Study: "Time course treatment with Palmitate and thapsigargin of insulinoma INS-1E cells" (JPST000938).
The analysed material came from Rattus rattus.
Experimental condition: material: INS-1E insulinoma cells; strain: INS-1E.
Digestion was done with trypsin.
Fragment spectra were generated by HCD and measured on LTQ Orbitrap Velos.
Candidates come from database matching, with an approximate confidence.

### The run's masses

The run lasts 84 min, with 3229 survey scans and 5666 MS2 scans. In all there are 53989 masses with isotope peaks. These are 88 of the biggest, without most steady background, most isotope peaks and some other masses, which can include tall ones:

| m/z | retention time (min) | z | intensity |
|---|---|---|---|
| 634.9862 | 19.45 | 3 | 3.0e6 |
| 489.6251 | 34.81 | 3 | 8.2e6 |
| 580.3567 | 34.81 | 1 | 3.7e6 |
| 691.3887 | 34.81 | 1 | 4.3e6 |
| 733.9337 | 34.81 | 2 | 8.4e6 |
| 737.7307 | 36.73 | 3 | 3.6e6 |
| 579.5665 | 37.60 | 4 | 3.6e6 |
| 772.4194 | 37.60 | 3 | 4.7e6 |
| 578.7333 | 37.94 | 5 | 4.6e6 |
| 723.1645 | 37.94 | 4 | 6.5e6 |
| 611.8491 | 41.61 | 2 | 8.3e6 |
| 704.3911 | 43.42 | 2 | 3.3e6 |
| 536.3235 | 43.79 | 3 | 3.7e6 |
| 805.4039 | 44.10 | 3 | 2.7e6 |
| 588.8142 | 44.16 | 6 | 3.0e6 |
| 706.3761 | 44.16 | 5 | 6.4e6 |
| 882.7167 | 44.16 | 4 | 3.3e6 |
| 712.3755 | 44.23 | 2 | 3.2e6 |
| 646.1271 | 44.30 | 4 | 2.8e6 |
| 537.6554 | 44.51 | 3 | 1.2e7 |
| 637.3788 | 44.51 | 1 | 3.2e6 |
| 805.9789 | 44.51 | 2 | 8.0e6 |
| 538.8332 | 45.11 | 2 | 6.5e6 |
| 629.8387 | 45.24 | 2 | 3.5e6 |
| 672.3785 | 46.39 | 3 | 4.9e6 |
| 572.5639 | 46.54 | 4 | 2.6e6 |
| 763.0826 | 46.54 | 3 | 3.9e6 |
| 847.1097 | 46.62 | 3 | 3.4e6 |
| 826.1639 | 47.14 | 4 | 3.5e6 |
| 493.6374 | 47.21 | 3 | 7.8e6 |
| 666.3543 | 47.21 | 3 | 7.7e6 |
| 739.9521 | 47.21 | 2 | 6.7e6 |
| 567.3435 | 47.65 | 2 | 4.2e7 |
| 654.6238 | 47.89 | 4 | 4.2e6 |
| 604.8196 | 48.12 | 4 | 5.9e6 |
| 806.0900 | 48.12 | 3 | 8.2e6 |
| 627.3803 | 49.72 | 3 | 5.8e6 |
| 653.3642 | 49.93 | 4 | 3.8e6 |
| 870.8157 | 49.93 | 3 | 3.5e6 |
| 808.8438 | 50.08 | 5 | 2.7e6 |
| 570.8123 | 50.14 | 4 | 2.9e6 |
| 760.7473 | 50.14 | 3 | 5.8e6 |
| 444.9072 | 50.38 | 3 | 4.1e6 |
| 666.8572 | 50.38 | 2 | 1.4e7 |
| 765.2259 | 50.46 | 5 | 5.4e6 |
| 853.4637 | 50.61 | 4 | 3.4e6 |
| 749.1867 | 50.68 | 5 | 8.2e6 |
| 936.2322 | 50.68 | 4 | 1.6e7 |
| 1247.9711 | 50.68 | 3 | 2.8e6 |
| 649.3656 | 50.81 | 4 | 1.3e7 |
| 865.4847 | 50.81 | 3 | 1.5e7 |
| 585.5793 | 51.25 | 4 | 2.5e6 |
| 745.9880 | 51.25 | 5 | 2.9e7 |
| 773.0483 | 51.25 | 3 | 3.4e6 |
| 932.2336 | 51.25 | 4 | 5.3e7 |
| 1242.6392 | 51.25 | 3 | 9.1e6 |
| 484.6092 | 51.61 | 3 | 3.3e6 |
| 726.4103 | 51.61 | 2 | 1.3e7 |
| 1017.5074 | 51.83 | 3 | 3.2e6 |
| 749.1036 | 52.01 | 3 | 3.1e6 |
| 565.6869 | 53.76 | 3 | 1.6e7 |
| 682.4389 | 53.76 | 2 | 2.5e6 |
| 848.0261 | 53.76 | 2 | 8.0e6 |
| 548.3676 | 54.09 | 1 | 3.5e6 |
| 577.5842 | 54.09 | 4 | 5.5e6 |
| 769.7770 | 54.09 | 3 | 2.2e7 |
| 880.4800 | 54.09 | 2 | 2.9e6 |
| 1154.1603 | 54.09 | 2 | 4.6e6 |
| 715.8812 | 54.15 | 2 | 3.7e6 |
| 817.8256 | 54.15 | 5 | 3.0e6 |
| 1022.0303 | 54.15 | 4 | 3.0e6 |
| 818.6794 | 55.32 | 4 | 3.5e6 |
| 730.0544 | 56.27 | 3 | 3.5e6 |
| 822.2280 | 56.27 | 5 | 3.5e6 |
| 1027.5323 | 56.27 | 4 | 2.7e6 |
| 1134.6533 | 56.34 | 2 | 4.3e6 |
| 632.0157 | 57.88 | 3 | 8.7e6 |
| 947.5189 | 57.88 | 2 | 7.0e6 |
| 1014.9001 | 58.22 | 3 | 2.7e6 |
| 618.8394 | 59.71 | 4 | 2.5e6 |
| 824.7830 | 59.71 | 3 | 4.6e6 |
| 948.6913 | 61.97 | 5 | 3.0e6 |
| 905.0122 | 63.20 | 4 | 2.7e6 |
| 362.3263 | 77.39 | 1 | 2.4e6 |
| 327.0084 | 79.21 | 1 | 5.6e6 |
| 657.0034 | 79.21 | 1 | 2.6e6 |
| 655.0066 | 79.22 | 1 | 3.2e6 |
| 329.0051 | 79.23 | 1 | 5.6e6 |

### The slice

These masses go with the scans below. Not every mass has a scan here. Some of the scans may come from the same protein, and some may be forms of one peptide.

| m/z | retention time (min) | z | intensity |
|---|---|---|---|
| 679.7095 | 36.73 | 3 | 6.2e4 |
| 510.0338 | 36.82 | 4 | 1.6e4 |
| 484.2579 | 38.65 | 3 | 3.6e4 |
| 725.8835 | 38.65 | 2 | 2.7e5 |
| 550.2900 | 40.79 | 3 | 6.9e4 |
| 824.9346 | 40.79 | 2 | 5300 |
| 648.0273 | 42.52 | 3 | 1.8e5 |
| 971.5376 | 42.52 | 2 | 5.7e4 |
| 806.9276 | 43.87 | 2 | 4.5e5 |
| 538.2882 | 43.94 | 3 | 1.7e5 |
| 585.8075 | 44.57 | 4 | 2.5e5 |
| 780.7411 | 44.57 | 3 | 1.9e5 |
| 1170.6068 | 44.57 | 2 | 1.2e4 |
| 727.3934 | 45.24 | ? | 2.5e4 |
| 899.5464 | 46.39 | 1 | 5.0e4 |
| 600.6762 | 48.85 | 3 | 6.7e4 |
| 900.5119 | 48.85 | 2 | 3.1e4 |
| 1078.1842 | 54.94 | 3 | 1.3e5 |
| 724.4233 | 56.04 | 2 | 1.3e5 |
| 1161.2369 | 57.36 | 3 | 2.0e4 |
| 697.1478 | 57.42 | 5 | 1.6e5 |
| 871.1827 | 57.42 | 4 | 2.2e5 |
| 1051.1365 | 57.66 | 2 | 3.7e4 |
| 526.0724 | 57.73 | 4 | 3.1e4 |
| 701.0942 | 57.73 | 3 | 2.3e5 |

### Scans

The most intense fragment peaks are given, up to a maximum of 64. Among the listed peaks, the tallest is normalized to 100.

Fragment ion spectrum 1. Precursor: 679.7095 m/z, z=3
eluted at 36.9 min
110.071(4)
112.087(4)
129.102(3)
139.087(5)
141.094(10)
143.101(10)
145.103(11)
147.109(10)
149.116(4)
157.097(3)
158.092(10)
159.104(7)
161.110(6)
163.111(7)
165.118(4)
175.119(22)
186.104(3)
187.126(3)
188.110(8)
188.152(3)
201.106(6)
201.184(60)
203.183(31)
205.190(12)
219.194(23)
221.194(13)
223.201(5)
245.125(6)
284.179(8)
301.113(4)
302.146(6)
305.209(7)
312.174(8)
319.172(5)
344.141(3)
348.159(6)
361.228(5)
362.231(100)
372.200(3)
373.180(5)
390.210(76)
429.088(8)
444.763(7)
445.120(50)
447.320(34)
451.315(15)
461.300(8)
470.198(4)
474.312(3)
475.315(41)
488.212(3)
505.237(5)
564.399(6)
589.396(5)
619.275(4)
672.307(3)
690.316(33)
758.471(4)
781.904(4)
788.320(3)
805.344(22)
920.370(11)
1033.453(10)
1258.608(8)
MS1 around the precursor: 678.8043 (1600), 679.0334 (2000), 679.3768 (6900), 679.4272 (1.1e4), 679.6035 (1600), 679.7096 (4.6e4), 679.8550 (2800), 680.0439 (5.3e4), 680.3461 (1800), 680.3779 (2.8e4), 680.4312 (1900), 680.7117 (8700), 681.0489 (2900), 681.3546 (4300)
Putative peptide: [iTRAQ8plex]-GIPK[iTRAQ8plex]LDDANDAGSR
Confidence: very strong
Other candidates: nothing close
Annotation:
175.119,y1
319.172,y3
390.210,y4
505.237,y5
619.275,y6
690.316,y7
805.344,y8
920.370,y9
1033.453,y10
781.904,y12^2
362.231,b1
475.315,b2
158.092,y1-NH3
245.125,y2-NH3
302.146,y3-NH3
372.200,y4-H2O
373.180,y4-NH3
488.212,y5-NH3
672.307,y7-H2O
788.320,y8-NH3
447.320,a2
301.113,int(DAN)
344.141,int(LDD)
758.471,int(PK[iTRAQ8plex]LD)
112.087,imm. R-NH3
305.209,cleaved tag

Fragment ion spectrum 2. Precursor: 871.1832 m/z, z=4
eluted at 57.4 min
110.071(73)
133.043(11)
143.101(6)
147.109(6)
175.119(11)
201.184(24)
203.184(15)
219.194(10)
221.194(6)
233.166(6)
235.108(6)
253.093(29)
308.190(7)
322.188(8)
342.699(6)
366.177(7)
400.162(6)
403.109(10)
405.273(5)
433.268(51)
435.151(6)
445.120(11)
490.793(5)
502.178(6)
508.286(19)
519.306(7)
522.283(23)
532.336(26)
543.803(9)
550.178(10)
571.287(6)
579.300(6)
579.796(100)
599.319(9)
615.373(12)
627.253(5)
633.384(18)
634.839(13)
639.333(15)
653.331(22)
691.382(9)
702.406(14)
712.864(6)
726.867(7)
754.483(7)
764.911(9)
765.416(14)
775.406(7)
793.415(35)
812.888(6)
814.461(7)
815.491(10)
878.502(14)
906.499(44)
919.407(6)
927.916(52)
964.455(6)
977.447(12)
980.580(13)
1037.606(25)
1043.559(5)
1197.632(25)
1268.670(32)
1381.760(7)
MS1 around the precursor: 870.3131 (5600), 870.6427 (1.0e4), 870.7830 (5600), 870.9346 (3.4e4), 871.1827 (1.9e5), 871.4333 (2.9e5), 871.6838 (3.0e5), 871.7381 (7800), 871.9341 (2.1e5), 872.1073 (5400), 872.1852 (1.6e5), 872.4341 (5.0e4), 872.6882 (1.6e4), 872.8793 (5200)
Putative peptide: [iTRAQ8plex]-QVTC[Carbamidomethyl]LHDFFGDDDVFIAC[Carbamidomethyl]GPEK[iTRAQ8plex]FR
Confidence: very strong
Other candidates: nothing close
Annotation:
175.119,y1
322.188,y2
754.483,y3
980.580,y5
490.793,y5^2
1037.606,y6
519.306,y6^2
1197.632,y7
599.319,y7^2
1268.670,y8
634.839,y8^2
1381.760,y9
691.382,y9^2
764.911,y10^2
433.268,b1
532.336,b2
633.384,b3
793.415,b4
906.499,b5
1043.559,b6
522.283,b6^2
579.796,b7^2
653.331,b8^2
726.867,b9^2
812.888,b11^2
927.916,b13^2
977.447,b14^2
615.373,b3-H2O
571.287,b7-NH3^2
919.407,b13-NH3^2
405.273,a1
765.416,a4
878.502,a5
253.093,int(HD)
366.177,int(LHD)
400.162,int(HDF)
403.109,int(GDDD)
435.151,int(FGDD)
110.071,imm. H
133.043,imm. C(cam)

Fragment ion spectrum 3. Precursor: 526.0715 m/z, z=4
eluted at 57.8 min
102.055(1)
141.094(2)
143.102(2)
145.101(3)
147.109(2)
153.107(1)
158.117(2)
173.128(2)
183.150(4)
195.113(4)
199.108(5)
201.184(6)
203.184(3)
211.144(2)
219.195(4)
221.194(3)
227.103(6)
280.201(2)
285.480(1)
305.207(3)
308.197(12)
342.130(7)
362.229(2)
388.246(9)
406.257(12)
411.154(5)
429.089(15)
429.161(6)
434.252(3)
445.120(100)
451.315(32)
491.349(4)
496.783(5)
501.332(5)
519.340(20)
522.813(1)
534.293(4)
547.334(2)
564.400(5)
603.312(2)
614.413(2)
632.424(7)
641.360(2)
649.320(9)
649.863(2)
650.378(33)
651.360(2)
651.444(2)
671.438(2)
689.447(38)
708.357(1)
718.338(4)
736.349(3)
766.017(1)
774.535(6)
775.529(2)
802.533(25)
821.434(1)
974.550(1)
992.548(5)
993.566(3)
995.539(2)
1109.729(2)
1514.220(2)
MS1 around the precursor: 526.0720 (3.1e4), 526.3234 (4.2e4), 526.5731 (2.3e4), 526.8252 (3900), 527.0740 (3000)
Putative peptide: [iTRAQ8plex]-TLLGLPPLPEDSIK[iTRAQ8plex]
Confidence: very strong
Other candidates: nothing close
Annotation:
451.315,y1
564.400,y2
651.444,y3
992.548,y6
496.783,y6^2
650.378,y9^2
406.257,b1
519.340,b2
632.424,b3
689.447,b4
802.533,b5
1109.729,b8
974.550,y6-H2O
641.360,y9-H2O^2
501.332,b2-H2O
614.413,b3-H2O
671.438,b4-H2O
491.349,a2
774.535,a5
183.150,int(LP-CO)
195.113,int(PP)
199.108,int(PE-CO)
211.144,int(LP)
227.103,int(PE)
308.197,int(LPP)
342.130,int(PED)
429.161,int(PEDS)
534.293,int(PPLPE)
649.320,int(PPLPED)
102.055,imm. E
305.207,cleaved tag
775.529,a5 13C
993.566,y6 13C

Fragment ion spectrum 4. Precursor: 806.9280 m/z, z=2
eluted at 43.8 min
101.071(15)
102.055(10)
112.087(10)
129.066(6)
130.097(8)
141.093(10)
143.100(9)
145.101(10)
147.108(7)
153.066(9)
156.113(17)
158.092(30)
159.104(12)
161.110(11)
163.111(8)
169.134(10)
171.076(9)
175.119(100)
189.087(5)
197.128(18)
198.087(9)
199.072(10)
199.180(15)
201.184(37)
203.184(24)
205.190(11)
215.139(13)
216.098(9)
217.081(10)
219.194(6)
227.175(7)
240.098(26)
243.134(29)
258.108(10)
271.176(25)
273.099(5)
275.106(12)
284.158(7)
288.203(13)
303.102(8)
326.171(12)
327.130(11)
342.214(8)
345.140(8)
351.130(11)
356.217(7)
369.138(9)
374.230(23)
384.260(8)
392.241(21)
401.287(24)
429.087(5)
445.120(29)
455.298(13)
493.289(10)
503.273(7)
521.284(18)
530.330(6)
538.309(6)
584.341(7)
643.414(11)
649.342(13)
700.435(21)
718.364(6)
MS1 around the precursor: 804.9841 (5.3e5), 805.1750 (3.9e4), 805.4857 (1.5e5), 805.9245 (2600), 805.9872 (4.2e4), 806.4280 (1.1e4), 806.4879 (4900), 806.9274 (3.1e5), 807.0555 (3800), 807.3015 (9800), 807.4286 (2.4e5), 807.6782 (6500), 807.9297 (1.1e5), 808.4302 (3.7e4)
Putative peptide: [iTRAQ8plex]-SEQSSM[Oxidation]LELLR
Confidence: very strong
Other candidates: nothing close
Annotation:
175.119,y1
288.203,y2
401.287,y3
530.330,y4
643.414,y5
392.241,b1
521.284,b2
649.342,b3
158.092,y1-NH3
271.176,y2-NH3
384.260,y3-NH3
503.273,b2-H2O
718.364,b4-H2O
493.289,a2
327.130,int(EQS-H2O)
345.140,int(EQS)
356.217,int(LEL)
101.071,imm. Q
102.055,imm. E
112.087,imm. R-NH3

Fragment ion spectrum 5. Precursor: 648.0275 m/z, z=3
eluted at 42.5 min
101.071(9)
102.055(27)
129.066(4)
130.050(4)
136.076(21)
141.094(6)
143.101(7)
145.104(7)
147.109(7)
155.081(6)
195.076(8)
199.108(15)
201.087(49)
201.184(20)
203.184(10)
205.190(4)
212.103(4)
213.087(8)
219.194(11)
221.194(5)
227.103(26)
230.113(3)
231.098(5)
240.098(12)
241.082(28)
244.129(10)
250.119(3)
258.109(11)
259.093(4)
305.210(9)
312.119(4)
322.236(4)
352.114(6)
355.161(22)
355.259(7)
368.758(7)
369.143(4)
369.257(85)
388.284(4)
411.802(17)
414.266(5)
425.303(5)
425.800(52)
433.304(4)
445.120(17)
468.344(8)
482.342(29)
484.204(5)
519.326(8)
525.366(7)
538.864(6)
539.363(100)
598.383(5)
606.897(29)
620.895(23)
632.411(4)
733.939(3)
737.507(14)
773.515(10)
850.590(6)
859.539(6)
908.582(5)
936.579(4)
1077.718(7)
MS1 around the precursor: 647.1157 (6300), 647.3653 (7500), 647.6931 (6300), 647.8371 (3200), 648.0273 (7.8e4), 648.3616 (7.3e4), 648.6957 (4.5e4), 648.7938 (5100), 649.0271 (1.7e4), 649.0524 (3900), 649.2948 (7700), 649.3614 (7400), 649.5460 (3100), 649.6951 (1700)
Putative peptide: [iTRAQ8plex]-K[iTRAQ8plex]ILNYPEQEEA
Confidence: very strong
Other candidates: nothing close
Annotation:
737.507,b1
369.257,b1^2
850.590,b2
425.800,b2^2
482.342,b3^2
1077.718,b4
539.363,b4^2
620.895,b5^2
733.939,b7^2
201.087,y2-H2O
199.108,int(PE-CO)
227.103,int(PE)
230.113,int(EQ-CO)
231.098,int(EE-CO)
240.098,int(EQ-H2O)
241.082,int(EE-H2O)
258.109,int(EQ)
259.093,int(EE)
355.161,int(PEQ)
484.204,int(PEQE)
101.071,imm. Q
102.055,imm. E
136.076,imm. Y
305.210,cleaved tag

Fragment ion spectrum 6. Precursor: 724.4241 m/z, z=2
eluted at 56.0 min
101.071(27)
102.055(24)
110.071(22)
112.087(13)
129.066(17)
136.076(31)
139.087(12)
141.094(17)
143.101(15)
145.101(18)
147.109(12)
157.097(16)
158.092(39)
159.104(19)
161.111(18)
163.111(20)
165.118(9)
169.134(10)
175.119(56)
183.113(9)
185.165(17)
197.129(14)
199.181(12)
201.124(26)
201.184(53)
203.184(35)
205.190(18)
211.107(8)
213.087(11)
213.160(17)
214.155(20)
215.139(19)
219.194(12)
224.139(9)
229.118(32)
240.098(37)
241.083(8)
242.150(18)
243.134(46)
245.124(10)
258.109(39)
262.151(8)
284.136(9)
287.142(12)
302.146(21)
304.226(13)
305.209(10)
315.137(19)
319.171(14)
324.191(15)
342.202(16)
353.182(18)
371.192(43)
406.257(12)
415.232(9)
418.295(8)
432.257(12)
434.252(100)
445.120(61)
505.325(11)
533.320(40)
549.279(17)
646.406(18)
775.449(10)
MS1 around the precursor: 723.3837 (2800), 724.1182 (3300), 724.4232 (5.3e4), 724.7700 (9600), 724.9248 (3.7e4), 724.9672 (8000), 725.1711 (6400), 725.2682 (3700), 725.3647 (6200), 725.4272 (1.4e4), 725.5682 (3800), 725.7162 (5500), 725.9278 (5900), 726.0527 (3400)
Putative peptide: [iTRAQ8plex]-EVLEQLIGSR
Confidence: very strong
Other candidates: nothing close
Annotation:
175.119,y1
262.151,y2
319.171,y3
432.257,y4
434.252,b1
533.320,b2
646.406,b3
775.449,b4
158.092,y1-NH3
245.124,y2-NH3
302.146,y3-NH3
415.232,y4-NH3
406.257,a1
505.325,a2
324.191,int(VLE-H2O)
342.202,int(VLE)
353.182,int(LEQ-H2O)
371.192,int(LEQ)
101.071,imm. Q
102.055,imm. E
112.087,imm. R-NH3
305.209,cleaved tag

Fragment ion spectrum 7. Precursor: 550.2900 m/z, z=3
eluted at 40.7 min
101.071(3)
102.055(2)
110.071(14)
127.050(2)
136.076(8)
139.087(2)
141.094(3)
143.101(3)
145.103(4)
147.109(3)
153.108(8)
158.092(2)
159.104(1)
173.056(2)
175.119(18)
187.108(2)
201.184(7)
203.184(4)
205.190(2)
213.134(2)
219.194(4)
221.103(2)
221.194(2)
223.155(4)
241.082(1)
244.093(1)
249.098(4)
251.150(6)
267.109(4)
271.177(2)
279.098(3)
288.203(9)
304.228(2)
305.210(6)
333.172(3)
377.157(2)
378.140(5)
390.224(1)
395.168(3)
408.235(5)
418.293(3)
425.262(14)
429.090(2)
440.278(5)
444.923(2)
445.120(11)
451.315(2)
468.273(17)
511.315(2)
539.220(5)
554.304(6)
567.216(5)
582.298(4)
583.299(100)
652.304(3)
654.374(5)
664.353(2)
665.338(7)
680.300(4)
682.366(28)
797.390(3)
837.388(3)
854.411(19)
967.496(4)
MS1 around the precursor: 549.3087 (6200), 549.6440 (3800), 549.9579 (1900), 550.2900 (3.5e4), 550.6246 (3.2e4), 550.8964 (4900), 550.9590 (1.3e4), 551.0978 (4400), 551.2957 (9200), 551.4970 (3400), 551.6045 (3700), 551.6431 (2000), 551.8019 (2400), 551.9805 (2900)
Putative peptide: [iTRAQ8plex]-YDVIGDQEHLR
Confidence: very strong
Other candidates: nothing close
Annotation:
175.119,y1
288.203,y2
425.262,y3
213.134,y3^2
554.304,y4
797.390,y6
854.411,y7
468.273,b1
583.299,b2
682.366,b3
967.496,b6
158.092,y1-NH3
271.177,y2-NH3
408.235,y3-NH3
665.338,y5-NH3
333.172,y5-NH3^2
837.388,y7-NH3
582.298,y10-H2O^2
440.278,a1
654.374,a3
173.056,int(GD)
223.155,int(HL-CO)
244.093,int(DQ)
249.098,int(EH-H2O)
251.150,int(HL)
267.109,int(EH)
377.157,int(QEH-H2O)
395.168,int(QEH)
101.071,imm. Q
102.055,imm. E
110.071,imm. H
136.076,imm. Y
305.210,cleaved tag

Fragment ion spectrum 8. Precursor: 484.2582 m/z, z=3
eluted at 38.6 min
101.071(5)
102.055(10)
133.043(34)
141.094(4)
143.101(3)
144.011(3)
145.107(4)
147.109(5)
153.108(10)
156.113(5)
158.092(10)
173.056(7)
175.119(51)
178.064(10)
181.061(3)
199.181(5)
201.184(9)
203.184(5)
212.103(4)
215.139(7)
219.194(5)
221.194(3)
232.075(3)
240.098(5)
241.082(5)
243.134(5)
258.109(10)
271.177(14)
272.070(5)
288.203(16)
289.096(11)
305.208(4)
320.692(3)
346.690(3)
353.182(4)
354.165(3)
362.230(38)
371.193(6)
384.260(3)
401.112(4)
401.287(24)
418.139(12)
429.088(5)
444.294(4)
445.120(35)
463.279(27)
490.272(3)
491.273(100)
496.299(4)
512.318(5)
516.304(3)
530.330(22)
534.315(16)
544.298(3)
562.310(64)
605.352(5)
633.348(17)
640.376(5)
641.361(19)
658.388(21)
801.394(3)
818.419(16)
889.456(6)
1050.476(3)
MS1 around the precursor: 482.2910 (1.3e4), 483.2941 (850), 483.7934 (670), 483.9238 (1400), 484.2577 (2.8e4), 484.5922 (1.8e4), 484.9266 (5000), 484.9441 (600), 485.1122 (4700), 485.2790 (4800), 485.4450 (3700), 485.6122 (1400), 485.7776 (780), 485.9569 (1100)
Putative peptide: [iTRAQ8plex]-GEAAC[Carbamidomethyl]QELLR
Confidence: very strong
Other candidates: nothing close
Annotation:
175.119,y1
288.203,y2
401.287,y3
530.330,y4
658.388,y5
818.419,y6
889.456,y7
362.230,b1
491.273,b2
562.310,b3
633.348,b4
1050.476,b7
158.092,y1-NH3
271.177,y2-NH3
384.260,y3-NH3
512.318,y4-H2O
640.376,y5-H2O
641.361,y5-NH3
320.692,y5-H2O^2
801.394,y6-NH3
544.298,b3-H2O
463.279,a2
534.315,a3
605.352,a4
215.139,int(EL-CO)
232.075,int(AC[Carbamidomethyl])
240.098,int(QE-H2O)
243.134,int(EL)
258.109,int(QE)
289.096,int(C[Carbamidomethyl]Q)
353.182,int(QEL-H2O)
371.193,int(QEL)
418.139,int(C[Carbamidomethyl]QE)
101.071,imm. Q
102.055,imm. E
133.043,imm. C(cam)
305.208,cleaved tag

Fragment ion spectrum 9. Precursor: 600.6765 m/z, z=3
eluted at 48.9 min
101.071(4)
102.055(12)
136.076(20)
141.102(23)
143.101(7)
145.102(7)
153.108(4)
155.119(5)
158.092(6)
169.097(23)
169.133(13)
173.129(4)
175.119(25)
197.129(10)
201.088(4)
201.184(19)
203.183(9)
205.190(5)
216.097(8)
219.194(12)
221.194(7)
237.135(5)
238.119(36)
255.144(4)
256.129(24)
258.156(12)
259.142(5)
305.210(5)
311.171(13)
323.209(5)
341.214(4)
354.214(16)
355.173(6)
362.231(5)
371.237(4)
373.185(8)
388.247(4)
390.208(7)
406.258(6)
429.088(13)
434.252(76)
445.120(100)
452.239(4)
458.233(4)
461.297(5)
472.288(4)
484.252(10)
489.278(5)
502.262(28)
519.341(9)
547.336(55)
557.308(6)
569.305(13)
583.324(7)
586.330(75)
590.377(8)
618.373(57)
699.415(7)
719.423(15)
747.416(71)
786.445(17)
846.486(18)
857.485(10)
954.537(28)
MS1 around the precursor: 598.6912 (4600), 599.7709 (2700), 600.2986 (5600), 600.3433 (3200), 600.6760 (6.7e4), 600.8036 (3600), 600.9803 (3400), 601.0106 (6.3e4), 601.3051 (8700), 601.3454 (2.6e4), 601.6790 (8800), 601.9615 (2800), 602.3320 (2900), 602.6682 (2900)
Putative peptide: [iTRAQ8plex]-ELAEVPASIPVNTR
Confidence: very strong
Other candidates: nothing close
Annotation:
175.119,y1
390.208,y3
489.278,y4
586.330,y5
699.415,y6
786.445,y7
857.485,y8
954.537,y9
434.252,b1
547.336,b2
618.373,b3
747.416,b4
846.486,b5
158.092,y1-NH3
258.156,y2-H2O
259.142,y2-NH3
373.185,y3-NH3
569.305,y5-NH3
406.258,a1
519.341,a2
590.377,a3
719.423,a4
141.102,int(PA-CO)
169.097,int(PA)
169.133,int(VP-CO)
197.129,int(VP)
201.088,int(AE)
216.097,int(NT)
238.119,int(PAS-H2O)
256.129,int(PAS)
311.171,int(PVN)
102.055,imm. E
305.210,cleaved tag

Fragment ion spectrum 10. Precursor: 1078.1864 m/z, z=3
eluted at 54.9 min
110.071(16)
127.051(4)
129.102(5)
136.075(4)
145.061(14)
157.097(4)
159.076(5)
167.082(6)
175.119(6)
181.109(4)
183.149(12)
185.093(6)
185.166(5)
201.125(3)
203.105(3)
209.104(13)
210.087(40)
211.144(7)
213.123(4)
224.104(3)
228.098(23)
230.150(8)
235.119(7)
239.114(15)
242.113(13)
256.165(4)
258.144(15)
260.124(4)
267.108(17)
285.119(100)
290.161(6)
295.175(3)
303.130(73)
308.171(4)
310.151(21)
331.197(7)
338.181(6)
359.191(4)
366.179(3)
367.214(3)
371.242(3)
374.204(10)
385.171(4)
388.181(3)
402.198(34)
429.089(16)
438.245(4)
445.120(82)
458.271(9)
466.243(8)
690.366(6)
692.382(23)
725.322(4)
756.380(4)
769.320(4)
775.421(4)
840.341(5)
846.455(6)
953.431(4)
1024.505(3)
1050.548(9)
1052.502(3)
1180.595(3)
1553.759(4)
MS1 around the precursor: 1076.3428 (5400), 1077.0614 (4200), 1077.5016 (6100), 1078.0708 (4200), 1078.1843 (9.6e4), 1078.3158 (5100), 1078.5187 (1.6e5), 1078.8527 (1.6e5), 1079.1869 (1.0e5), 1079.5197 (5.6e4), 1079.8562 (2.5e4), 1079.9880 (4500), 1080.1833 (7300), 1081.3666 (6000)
Putative peptide: unknown

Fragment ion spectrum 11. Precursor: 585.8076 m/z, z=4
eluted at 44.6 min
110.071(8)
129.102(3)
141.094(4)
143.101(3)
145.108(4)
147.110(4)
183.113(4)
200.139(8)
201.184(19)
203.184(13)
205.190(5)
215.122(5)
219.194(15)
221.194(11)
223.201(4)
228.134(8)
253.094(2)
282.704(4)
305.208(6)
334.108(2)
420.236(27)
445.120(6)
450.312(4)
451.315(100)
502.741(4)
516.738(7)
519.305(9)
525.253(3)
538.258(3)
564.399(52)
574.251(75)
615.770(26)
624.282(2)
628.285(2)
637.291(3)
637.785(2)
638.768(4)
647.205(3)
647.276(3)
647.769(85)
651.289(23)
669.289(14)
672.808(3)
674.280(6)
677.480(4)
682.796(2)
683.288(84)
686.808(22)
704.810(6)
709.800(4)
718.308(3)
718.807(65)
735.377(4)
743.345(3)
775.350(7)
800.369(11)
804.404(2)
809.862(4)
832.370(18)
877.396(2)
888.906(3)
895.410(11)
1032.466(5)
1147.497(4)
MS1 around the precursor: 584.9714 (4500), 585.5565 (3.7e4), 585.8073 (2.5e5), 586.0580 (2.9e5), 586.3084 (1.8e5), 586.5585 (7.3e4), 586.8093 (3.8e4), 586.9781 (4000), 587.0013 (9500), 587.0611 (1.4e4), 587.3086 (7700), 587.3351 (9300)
Putative peptide: [iTRAQ8plex]-DVESC[Carbamidomethyl]HDM[Oxidation]AALNILK[iTRAQ8plex]
Confidence: very strong
Other candidates: nothing close
Annotation:
451.315,y1
564.399,y2
282.704,y2^2
677.480,y3
420.236,b1
519.305,b2
735.377,b4
895.410,b5
1032.466,b6
516.738,b6^2
1147.497,b7
574.251,b7^2
647.769,b8^2
683.288,b9^2
718.807,b10^2
775.350,b11^2
832.370,b12^2
888.906,b13^2
877.396,b5-H2O
638.768,b8-H2O^2
674.280,b9-H2O^2
709.800,b10-H2O^2
200.139,int(LN-CO)
228.134,int(LN)
253.094,int(HD)
334.108,int(DM[Oxidation]A)
110.071,imm. H
305.208,cleaved tag

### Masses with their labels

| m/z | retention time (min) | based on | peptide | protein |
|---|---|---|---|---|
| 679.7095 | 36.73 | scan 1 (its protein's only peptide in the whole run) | [iTRAQ8plex]-GIPK[iTRAQ8plex]LDDANDAGSR | Top2a (rests on one peptide) |
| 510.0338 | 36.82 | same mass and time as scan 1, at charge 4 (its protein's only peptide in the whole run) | [iTRAQ8plex]-GIPK[iTRAQ8plex]LDDANDAGSR | Top2a (rests on one peptide) |
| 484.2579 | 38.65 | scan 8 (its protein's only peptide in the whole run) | [iTRAQ8plex]-GEAAC[Carbamidomethyl]QELLR | Nol3 (rests on one peptide) |
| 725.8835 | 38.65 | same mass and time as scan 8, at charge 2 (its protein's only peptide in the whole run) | [iTRAQ8plex]-GEAAC[Carbamidomethyl]QELLR | Nol3 (rests on one peptide) |
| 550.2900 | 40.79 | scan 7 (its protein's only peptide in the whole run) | [iTRAQ8plex]-YDVIGDQEHLR | Rap1gap (rests on one peptide) |
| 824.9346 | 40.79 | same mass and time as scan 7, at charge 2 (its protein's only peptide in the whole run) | [iTRAQ8plex]-YDVIGDQEHLR | Rap1gap (rests on one peptide) |
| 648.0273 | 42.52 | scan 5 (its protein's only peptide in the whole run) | [iTRAQ8plex]-K[iTRAQ8plex]ILNYPEQEEA | Marchf5 (rests on one peptide) |
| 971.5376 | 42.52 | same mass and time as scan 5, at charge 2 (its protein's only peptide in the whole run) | [iTRAQ8plex]-K[iTRAQ8plex]ILNYPEQEEA | Marchf5 (rests on one peptide) |
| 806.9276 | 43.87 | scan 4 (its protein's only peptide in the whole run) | [iTRAQ8plex]-SEQSSM[Oxidation]LELLR | Vps53 (rests on one peptide) |
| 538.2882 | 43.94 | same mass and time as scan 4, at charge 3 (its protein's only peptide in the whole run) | [iTRAQ8plex]-SEQSSM[Oxidation]LELLR | Vps53 (rests on one peptide) |
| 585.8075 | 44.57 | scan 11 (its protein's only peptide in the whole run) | [iTRAQ8plex]-DVESC[Carbamidomethyl]HDM[Oxidation]AALNILK[iTRAQ8plex] | Stau1 (rests on one peptide) |
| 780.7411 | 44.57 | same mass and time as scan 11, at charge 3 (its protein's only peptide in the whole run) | [iTRAQ8plex]-DVESC[Carbamidomethyl]HDM[Oxidation]AALNILK[iTRAQ8plex] | Stau1 (rests on one peptide) |
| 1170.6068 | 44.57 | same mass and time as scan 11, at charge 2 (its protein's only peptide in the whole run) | [iTRAQ8plex]-DVESC[Carbamidomethyl]HDM[Oxidation]AALNILK[iTRAQ8plex] | Stau1 (rests on one peptide) |
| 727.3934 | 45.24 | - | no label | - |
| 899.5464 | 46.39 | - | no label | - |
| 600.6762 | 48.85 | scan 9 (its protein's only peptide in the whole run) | [iTRAQ8plex]-ELAEVPASIPVNTR | Lrrc4b (rests on one peptide) |
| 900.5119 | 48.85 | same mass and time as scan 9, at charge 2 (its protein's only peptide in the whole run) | [iTRAQ8plex]-ELAEVPASIPVNTR | Lrrc4b (rests on one peptide) |
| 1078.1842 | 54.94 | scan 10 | no label | - |
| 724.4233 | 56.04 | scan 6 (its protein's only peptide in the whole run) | [iTRAQ8plex]-EVLEQLIGSR | Amn1 (rests on one peptide) |
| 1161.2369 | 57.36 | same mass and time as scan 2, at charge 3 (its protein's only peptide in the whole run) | [iTRAQ8plex]-QVTC[Carbamidomethyl]LHDFFGDDDVFIAC[Carbamidomethyl]GPEK[iTRAQ8plex]FR | Dcx (rests on one peptide) |
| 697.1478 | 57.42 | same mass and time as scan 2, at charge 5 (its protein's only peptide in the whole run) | [iTRAQ8plex]-QVTC[Carbamidomethyl]LHDFFGDDDVFIAC[Carbamidomethyl]GPEK[iTRAQ8plex]FR | Dcx (rests on one peptide) |
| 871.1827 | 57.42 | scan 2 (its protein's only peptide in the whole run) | [iTRAQ8plex]-QVTC[Carbamidomethyl]LHDFFGDDDVFIAC[Carbamidomethyl]GPEK[iTRAQ8plex]FR | Dcx (rests on one peptide) |
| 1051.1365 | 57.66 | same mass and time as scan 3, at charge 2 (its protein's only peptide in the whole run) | [iTRAQ8plex]-TLLGLPPLPEDSIK[iTRAQ8plex] | Strip1 (rests on one peptide) |
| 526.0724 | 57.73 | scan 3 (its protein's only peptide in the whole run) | [iTRAQ8plex]-TLLGLPPLPEDSIK[iTRAQ8plex] | Strip1 (rests on one peptide) |
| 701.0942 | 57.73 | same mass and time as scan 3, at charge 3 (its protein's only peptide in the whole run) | [iTRAQ8plex]-TLLGLPPLPEDSIK[iTRAQ8plex] | Strip1 (rests on one peptide) |